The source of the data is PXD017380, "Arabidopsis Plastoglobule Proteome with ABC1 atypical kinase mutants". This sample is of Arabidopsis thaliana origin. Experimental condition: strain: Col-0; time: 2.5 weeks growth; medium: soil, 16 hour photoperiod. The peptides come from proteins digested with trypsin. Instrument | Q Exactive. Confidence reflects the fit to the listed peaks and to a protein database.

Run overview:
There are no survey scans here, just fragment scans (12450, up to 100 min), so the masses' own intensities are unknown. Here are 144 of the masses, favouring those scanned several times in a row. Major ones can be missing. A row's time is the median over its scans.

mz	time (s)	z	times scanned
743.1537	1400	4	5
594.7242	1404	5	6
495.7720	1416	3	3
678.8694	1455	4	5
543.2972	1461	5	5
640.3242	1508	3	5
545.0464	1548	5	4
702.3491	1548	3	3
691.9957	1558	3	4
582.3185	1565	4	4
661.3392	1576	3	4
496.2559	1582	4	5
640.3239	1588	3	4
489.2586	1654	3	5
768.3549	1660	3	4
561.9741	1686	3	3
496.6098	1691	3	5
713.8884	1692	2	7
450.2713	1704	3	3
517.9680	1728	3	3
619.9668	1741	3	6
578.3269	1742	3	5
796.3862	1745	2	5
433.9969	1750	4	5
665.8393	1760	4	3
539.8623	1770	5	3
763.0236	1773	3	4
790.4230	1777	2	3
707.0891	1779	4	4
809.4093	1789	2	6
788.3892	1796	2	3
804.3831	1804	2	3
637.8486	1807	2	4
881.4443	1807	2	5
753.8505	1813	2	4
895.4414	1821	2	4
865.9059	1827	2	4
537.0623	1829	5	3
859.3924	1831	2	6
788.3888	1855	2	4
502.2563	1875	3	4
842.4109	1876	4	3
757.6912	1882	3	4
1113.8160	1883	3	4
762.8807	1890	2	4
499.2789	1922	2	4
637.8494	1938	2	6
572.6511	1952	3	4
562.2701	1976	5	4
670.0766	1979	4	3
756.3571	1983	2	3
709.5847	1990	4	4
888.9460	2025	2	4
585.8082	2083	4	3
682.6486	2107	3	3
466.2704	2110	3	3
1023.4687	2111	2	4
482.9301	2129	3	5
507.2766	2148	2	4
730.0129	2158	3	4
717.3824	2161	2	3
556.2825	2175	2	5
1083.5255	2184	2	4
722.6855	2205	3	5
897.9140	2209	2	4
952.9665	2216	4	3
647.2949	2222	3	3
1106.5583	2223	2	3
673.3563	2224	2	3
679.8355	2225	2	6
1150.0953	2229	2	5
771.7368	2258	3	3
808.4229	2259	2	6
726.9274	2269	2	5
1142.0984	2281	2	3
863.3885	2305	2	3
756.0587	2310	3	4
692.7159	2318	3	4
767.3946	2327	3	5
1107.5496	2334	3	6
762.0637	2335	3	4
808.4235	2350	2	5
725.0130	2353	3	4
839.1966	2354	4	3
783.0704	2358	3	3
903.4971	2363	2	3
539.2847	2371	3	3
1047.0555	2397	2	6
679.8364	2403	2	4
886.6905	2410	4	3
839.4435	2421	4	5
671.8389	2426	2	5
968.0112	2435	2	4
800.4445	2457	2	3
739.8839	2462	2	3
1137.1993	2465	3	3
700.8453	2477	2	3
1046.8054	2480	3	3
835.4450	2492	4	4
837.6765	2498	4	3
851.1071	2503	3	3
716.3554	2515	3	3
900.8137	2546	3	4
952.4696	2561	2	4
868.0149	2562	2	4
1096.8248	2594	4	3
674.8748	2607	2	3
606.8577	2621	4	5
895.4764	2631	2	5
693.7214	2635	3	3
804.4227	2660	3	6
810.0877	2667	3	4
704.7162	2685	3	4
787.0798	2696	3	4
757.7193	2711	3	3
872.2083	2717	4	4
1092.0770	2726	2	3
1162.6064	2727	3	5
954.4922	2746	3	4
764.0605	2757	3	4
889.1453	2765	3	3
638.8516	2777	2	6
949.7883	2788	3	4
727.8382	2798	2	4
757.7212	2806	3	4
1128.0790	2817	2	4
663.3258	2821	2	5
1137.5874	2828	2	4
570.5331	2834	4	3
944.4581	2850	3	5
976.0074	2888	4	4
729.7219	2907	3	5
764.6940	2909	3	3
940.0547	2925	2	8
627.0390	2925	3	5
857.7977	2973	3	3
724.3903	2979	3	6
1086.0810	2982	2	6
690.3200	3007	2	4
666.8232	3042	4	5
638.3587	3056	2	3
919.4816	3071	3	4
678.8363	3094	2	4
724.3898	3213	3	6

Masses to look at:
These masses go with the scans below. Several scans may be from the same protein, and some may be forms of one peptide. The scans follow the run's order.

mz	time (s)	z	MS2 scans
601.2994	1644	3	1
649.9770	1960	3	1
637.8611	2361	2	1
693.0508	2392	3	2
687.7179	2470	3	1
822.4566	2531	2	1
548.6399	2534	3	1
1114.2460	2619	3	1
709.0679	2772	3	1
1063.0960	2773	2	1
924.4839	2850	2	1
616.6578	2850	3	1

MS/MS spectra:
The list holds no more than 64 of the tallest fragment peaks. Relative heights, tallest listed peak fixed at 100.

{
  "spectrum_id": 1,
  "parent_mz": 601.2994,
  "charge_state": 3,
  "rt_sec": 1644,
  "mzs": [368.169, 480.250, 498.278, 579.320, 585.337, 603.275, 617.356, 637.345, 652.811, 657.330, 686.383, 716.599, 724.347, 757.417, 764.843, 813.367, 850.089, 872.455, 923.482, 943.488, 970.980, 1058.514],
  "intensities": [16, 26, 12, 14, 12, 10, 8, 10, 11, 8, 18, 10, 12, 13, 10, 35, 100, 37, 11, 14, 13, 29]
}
Ions assigned:
* 585.337 = y5
* 686.383 = y6 +T
* 757.417 = y7 +A
* 872.455 = y8 +D
* 943.488 = y9 +A
* 1058.514 = y10 +D
* 603.275 = y11++ +M[+15.9949]
* 652.811 = y12++ +V
* 480.250 = b6-H2O
* 579.320 = b7-H2O
Proposed sequence: QAGGAIVM[+15.9949]DADATSTLHK
Assignment confidence: strong
Close rivals: none in contention
From: Alanine--tRNA ligase (ALATS, P36428)

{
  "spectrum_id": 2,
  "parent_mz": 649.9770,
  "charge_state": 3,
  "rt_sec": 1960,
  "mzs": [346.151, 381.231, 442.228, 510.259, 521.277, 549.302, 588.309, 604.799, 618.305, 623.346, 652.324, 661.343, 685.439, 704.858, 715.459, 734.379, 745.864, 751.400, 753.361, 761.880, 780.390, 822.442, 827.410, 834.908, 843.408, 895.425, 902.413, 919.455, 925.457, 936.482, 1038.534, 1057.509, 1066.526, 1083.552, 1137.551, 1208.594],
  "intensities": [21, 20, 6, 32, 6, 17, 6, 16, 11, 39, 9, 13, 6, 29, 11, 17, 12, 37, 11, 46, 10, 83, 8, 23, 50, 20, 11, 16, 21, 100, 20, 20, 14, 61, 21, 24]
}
Ions assigned:
* 780.390 = y6
* 895.425 = y7 +D
* 1137.551 = y9 +NK
* 1208.594 = y10 +A
* 604.799 = y10++
* 661.343 = y11++ +L
* 704.858 = y12++ +S
* 761.880 = y13++ +N
* 843.408 = y14++ +Y
* 753.361 = y13-NH3++
Proposed sequence: DFYNSLANKDQEQFTK
Assignment confidence: very strong
Close rivals: none in contention
From: ABC transporter D family member 2, chloroplastic (ABCC2, Q6NLC1)

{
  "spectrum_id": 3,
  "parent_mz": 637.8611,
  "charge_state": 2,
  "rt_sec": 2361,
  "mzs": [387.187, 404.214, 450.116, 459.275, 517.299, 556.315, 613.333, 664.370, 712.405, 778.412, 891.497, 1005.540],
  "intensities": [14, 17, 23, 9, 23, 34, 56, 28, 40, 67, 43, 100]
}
Ions assigned:
* 404.214 = y3 +QEK
* 517.299 = y4 +L
* 664.370 = y5 +F
* 778.412 = y6 +N
* 891.497 = y7 +L
* 1005.540 = y8 +N
* 387.187 = y3-NH3
Proposed sequence: GLVNLNFLQEK
Assignment confidence: very strong
Close rivals: none in contention
From: ABC transporter D family member 2, chloroplastic (ABCC2, Q6NLC1)

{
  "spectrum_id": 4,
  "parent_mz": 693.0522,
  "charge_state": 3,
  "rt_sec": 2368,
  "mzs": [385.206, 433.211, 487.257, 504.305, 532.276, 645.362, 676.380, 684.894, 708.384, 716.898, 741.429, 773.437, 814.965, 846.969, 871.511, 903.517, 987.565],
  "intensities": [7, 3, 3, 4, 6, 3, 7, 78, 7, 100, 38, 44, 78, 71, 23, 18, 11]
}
Ions assigned:
* 716.898 = y12++
* 773.437 = y13++ +L
* 846.969 = y14++ +F
* 903.517 = y15++ +L
* 385.206 = b4
* 532.276 = b5 +F
* 645.362 = b6 +L
* 987.565 = y9-CH4SO
* 684.894 = y12-CH4SO++
* 708.384 = y12-NH3++
* 814.965 = y14-CH4SO++
* 871.511 = y15-CH4SO++
Proposed sequence: GDVLFLPQRPYM[+15.9949]VLGSLR
Assignment confidence: weak
Close rivals: none in contention
From: ABC transporter D family member 2, chloroplastic (ABCC2, Q6NLC1), if the peptide is right

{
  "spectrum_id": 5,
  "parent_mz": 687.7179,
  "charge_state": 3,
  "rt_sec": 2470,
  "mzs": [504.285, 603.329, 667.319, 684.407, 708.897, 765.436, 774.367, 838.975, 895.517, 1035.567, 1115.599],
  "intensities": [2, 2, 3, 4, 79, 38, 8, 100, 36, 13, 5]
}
Ions assigned:
* 1035.567 = y9
* 708.897 = y12++ +PQR
* 765.436 = y13++ +L
* 838.975 = y14++ +F
* 895.517 = y15++ +L
Proposed sequence: GDVLFLPQRPYMVLGSLR
Assignment confidence: strong
Close rivals: none in contention
From: ABC transporter D family member 2, chloroplastic (ABCC2, Q6NLC1)

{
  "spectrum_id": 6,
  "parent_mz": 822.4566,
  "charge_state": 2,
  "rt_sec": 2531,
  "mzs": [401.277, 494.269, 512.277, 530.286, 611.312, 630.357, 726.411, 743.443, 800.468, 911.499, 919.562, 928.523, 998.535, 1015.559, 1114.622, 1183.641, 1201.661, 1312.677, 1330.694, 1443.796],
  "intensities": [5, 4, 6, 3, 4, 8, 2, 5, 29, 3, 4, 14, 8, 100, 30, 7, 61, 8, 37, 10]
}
Ions assigned:
* 630.357 = y5
* 743.443 = y6 +L
* 800.468 = y7 +G
* 928.523 = y8 +Q
* 1015.559 = y9 +S
* 1114.622 = y10 +V
* 1201.661 = y11 +S
* 1330.694 = y12 +E
* 1443.796 = y13 +L
* 530.286 = b5
* 726.411 = y6-NH3
* 911.499 = y8-NH3
* 998.535 = y9-NH3
* 1183.641 = y11-H2O
* 1312.677 = y12-H2O
* 512.277 = b5-H2O
Proposed sequence: VTLESVSQGLNDLIR
Assignment confidence: very strong
Close rivals: none in contention
From: Protein SIEVE ELEMENT OCCLUSION B (SEOB, Q9SS87)

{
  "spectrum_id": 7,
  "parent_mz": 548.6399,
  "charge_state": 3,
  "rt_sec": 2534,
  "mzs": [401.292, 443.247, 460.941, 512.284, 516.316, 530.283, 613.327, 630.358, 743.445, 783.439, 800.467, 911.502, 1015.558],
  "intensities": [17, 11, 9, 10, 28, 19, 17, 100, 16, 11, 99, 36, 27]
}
Same neutral mass as scan 6, at another charge and at about the same time. Shared peaks include that scan's b5, y5, y6, y7 and y9.
Ions assigned:
* 401.292 = y3 +LIR
* 516.316 = y4 +D
* 630.358 = y5 +N
* 743.445 = y6 +L
* 800.467 = y7 +G
* 1015.558 = y9 +SQ
* 443.247 = b4
* 530.283 = b5 +S
* 613.327 = y5-NH3
* 783.439 = y7-NH3
* 911.502 = y8-NH3
Proposed sequence: VTLESVSQGLNDLIR
Assignment confidence: very strong
Close rivals: none in contention
From: Protein SIEVE ELEMENT OCCLUSION B (SEOB, Q9SS87)

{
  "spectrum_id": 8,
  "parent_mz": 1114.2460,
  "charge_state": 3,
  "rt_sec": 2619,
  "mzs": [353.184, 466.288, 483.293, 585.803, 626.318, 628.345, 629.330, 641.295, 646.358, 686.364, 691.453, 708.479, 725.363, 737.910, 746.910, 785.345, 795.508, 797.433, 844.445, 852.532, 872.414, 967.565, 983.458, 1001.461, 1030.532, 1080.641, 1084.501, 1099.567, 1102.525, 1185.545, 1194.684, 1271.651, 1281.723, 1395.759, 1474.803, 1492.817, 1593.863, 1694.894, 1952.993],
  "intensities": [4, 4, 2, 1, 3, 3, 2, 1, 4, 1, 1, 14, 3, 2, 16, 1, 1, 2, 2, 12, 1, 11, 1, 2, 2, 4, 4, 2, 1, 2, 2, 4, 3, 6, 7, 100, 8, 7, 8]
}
Ions assigned:
* 708.479 = y6
* 795.508 = y7 +S
* 852.532 = y8 +G
* 967.565 = y9 +D
* 1080.641 = y10 +I
* 1194.684 = y11 +N
* 1281.723 = y12 +S
* 1395.759 = y14 +GG
* 1492.817 = y15 +P
* 746.910 = y15++
* 1593.863 = y16 +T
* 797.433 = y16++
* 1694.894 = y17 +T
* 1952.993 = y19 +EE
* 483.293 = b4
* 646.358 = b5 +Y
* 1030.532 = b8 +PTW
* 691.453 = y6-NH3
* 1474.803 = y15-H2O
* 737.910 = y15-H2O++
* 353.184 = b3-NH3
* 628.345 = b5-H2O
* 629.330 = b5-NH3
* 1099.567 = b9-H2O
* 1271.651 = b11-H2O
Proposed sequence: QQLLYPTWSATVEETTPGGSNIDGSPPLLIR
Assignment confidence: very strong
Close rivals: none in contention
From: ABC transporter D family member 2, chloroplastic (ABCC2, Q6NLC1)

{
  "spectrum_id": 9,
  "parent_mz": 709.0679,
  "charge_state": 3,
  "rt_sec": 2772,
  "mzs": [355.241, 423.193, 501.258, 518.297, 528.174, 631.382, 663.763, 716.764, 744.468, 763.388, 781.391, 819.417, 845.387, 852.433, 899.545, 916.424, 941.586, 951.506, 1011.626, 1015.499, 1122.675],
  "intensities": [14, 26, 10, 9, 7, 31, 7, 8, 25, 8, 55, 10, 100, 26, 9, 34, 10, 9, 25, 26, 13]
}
Ions assigned:
* 845.387 = y7
* 423.193 = y7++
* 916.424 = y8 +A
* 1015.499 = y9 +V
* 518.297 = b4
* 631.382 = b5 +I
* 744.468 = b6 +L
* 1011.626 = b9 +PVA
* 781.391 = y7-CH4SO
Proposed sequence: YLIQILPVAVVAPM[+15.9949]YFSGK
Assignment confidence: strong
Close rivals: none in contention
From: ABC transporter D family member 2, chloroplastic (ABCC2, Q6NLC1)

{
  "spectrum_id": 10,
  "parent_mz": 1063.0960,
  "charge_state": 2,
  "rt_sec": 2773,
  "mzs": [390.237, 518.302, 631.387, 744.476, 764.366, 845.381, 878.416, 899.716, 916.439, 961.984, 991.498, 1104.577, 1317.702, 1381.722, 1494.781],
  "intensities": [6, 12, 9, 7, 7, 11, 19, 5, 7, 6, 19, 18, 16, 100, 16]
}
The same neutral mass as scan 9, in a different charge state and at about the same time. The peaks in common include scan 9's b4, b5, b6, y7 and y8.
Ions assigned:
* 845.381 = y7
* 916.439 = y8 +A
* 1381.722 = y13
* 1494.781 = y14 +L
* 390.237 = b3 +YLI
* 518.302 = b4 +Q
* 631.387 = b5 +I
* 744.476 = b6 +L
Proposed sequence: YLIQILPVAVVAPM[+15.9949]YFSGK
Assignment confidence: strong
Close rivals: none in contention
From: ABC transporter D family member 2, chloroplastic (ABCC2, Q6NLC1)

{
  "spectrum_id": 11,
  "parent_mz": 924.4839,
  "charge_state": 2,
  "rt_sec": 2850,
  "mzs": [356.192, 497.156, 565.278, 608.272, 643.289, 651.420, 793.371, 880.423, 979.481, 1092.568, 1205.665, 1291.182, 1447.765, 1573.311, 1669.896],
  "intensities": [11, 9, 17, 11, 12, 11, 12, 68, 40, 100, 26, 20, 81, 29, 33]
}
Ions assigned:
* 565.278 = y5
* 880.423 = y8 +SLD
* 979.481 = y9 +V
* 1092.568 = y10 +L
* 1205.665 = y11 +L
* 1447.765 = y13 +NQ
Proposed sequence: DATLNQLLVSLDGFEGR
Assignment confidence: strong
Close rivals: none in contention
From: Probable inactive ATP-dependent zinc metalloprotease FTSHI 2, chloroplastic (FTSHI2, A8MPR5)

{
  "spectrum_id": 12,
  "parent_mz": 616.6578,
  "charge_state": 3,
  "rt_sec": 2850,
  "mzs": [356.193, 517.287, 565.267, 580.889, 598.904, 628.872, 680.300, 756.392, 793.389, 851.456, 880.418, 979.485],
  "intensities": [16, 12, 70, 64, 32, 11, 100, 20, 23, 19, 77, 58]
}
Same neutral mass as scan 11, at another charge and at about the same time. Recurring here: that scan's y5, y8 and y9.
Ions assigned:
* 565.267 = y5
* 680.300 = y6 +D
* 793.389 = y7 +L
* 880.418 = y8 +S
* 979.485 = y9 +V
* 756.392 = b7
* 851.456 = b8-H2O
* 356.193 = LNQ internal
Proposed sequence: DATLNQLLVSLDGFEGR
Assignment confidence: strong
Close rivals: none in contention
From: Probable inactive ATP-dependent zinc metalloprotease FTSHI 2, chloroplastic (FTSHI2, A8MPR5)

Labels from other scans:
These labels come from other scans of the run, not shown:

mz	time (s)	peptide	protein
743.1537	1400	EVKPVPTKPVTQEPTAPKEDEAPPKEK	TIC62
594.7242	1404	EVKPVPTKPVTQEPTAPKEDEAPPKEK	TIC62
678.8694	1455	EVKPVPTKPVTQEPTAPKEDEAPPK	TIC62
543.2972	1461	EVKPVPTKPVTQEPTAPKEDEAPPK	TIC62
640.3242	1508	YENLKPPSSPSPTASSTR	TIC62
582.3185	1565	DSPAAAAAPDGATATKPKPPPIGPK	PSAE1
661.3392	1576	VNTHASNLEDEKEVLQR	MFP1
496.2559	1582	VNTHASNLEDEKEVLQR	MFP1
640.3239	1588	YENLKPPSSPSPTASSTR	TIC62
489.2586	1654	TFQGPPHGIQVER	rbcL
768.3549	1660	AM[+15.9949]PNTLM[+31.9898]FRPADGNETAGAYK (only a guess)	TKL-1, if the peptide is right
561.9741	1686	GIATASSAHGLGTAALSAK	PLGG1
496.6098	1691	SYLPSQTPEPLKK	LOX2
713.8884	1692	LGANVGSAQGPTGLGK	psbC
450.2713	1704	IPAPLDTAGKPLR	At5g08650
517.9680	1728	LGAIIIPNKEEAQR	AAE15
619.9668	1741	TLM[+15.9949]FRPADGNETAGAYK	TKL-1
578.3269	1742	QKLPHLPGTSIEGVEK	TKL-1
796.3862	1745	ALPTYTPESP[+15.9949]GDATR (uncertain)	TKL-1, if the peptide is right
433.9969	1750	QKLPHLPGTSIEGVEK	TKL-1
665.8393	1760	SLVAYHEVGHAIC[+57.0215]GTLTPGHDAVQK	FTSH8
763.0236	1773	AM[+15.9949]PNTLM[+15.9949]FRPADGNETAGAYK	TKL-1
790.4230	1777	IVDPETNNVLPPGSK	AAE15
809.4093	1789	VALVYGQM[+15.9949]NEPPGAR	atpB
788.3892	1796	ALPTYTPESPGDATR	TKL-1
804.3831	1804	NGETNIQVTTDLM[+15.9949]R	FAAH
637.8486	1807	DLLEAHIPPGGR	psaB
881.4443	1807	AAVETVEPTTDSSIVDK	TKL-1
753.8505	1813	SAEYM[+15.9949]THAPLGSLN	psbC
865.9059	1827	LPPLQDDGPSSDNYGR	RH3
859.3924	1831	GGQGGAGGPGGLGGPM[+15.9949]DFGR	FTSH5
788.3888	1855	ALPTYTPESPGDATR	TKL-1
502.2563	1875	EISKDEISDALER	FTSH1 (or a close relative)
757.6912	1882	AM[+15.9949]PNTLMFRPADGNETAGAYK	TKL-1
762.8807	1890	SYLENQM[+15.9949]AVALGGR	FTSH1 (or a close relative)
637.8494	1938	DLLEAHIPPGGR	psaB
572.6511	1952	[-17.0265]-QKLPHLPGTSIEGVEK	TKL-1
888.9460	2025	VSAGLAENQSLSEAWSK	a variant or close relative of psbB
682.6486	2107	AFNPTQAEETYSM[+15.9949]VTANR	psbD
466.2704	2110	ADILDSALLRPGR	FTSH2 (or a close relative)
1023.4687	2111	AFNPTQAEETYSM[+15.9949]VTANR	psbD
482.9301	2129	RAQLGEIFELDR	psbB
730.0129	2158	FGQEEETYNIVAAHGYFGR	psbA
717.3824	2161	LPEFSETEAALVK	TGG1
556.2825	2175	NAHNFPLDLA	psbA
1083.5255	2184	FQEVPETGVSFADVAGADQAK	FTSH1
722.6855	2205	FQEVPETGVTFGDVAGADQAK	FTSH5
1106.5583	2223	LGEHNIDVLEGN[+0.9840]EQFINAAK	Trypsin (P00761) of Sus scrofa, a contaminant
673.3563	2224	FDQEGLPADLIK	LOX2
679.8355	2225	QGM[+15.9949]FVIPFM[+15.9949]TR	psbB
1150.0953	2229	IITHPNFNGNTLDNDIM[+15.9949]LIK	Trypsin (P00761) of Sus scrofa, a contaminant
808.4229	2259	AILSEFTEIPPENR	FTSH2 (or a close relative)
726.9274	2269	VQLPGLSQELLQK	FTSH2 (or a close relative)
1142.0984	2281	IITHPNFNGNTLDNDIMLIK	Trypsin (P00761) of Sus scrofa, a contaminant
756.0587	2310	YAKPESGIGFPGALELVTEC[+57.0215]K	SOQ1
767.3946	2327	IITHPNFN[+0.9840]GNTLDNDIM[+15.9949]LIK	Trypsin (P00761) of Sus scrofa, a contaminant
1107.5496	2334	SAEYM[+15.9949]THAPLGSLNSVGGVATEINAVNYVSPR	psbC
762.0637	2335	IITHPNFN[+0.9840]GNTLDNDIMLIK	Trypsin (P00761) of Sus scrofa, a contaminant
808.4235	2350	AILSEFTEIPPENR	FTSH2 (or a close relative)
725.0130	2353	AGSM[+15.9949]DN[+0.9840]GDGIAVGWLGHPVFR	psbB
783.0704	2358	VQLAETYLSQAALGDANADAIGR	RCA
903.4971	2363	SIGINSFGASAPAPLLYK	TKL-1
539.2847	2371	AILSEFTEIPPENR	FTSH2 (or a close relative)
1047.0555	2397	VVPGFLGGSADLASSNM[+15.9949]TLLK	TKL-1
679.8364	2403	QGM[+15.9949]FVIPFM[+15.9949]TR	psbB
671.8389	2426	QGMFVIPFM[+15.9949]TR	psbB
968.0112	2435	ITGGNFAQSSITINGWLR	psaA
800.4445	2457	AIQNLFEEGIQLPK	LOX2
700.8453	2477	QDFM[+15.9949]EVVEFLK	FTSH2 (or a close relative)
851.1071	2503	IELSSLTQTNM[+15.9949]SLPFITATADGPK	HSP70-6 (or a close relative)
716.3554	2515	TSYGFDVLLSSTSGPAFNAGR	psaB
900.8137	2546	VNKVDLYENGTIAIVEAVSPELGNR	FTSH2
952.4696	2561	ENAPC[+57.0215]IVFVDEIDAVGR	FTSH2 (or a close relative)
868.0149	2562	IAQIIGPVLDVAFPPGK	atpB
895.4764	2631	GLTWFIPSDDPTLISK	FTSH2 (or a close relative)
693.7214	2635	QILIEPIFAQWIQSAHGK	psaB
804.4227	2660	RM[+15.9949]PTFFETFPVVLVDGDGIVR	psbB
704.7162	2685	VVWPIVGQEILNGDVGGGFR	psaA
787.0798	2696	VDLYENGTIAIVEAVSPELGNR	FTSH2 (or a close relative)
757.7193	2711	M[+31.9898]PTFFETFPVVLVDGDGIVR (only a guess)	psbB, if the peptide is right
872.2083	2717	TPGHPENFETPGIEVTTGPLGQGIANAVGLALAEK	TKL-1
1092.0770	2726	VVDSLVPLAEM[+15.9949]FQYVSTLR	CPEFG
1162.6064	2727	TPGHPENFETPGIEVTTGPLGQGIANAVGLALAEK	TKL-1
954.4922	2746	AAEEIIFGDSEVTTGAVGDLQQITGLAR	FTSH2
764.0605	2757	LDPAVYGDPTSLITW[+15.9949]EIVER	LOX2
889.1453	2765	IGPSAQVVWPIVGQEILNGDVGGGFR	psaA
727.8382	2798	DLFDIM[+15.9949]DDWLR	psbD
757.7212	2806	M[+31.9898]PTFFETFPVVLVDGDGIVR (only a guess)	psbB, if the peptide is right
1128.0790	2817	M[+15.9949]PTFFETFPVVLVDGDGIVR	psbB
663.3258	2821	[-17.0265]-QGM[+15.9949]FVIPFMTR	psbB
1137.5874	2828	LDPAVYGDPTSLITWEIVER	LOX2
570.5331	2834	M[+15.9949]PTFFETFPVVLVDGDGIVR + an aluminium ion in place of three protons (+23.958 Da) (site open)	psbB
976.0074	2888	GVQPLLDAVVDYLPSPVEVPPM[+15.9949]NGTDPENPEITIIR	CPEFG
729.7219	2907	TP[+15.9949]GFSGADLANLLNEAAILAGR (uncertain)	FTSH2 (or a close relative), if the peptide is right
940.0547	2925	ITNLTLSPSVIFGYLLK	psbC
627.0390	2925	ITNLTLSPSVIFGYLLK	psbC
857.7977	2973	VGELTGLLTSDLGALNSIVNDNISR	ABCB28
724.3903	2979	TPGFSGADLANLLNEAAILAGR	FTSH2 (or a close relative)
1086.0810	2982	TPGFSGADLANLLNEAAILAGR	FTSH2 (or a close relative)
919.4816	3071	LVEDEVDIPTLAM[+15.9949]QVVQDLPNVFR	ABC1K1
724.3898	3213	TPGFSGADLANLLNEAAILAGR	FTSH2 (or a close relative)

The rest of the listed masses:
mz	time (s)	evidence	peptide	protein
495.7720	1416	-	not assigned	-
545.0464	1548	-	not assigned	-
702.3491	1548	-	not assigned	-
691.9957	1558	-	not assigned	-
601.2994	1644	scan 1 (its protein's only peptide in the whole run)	QAGGAIVM[+15.9949]DADATSTLHK	ALATS (rests on one peptide)
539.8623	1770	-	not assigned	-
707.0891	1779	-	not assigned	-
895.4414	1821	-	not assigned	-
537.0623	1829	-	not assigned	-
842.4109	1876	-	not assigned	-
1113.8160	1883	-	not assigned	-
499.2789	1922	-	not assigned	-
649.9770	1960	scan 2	DFYNSLANKDQEQFTK	ABCC2
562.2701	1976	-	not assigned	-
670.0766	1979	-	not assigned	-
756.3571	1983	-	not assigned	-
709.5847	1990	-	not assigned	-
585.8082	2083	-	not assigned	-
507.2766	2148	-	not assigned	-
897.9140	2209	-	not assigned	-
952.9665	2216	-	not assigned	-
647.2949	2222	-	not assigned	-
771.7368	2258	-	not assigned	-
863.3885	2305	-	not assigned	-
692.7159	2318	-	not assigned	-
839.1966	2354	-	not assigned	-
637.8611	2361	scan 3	GLVNLNFLQEK	ABCC2
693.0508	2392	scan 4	GDVLFLPQRPYM[+15.9949]VLGSLR (uncertain)	ABCC2, if the peptide is right
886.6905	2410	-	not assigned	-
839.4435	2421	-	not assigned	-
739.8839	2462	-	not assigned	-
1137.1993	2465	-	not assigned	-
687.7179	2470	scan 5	GDVLFLPQRPYMVLGSLR	ABCC2
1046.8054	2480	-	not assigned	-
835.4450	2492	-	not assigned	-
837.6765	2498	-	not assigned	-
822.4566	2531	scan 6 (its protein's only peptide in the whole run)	VTLESVSQGLNDLIR	SEOB (rests on one peptide)
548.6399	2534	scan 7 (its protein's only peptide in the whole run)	VTLESVSQGLNDLIR	SEOB (rests on one peptide)
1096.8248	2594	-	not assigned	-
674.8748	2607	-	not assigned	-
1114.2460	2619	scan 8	QQLLYPTWSATVEETTPGGSNIDGSPPLLIR	ABCC2
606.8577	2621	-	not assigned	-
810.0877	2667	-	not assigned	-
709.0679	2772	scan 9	YLIQILPVAVVAPM[+15.9949]YFSGK	ABCC2
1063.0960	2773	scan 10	YLIQILPVAVVAPM[+15.9949]YFSGK	ABCC2
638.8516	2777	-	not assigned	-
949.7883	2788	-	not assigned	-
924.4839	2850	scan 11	DATLNQLLVSLDGFEGR	FTSHI2
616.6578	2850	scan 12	DATLNQLLVSLDGFEGR	FTSHI2
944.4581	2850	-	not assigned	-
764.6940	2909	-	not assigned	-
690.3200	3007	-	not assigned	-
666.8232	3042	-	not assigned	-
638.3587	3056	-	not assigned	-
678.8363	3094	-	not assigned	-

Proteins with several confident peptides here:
- Scans 2, 3, 5, 8, 9 and 10: 5 peptides of ABC transporter D family member 2, chloroplastic (ABCC2, Q6NLC1). These scans cover residues 111-126, 250-260, 322-340 and 513-561 of its 706 residues. Scan 4 may belong here too.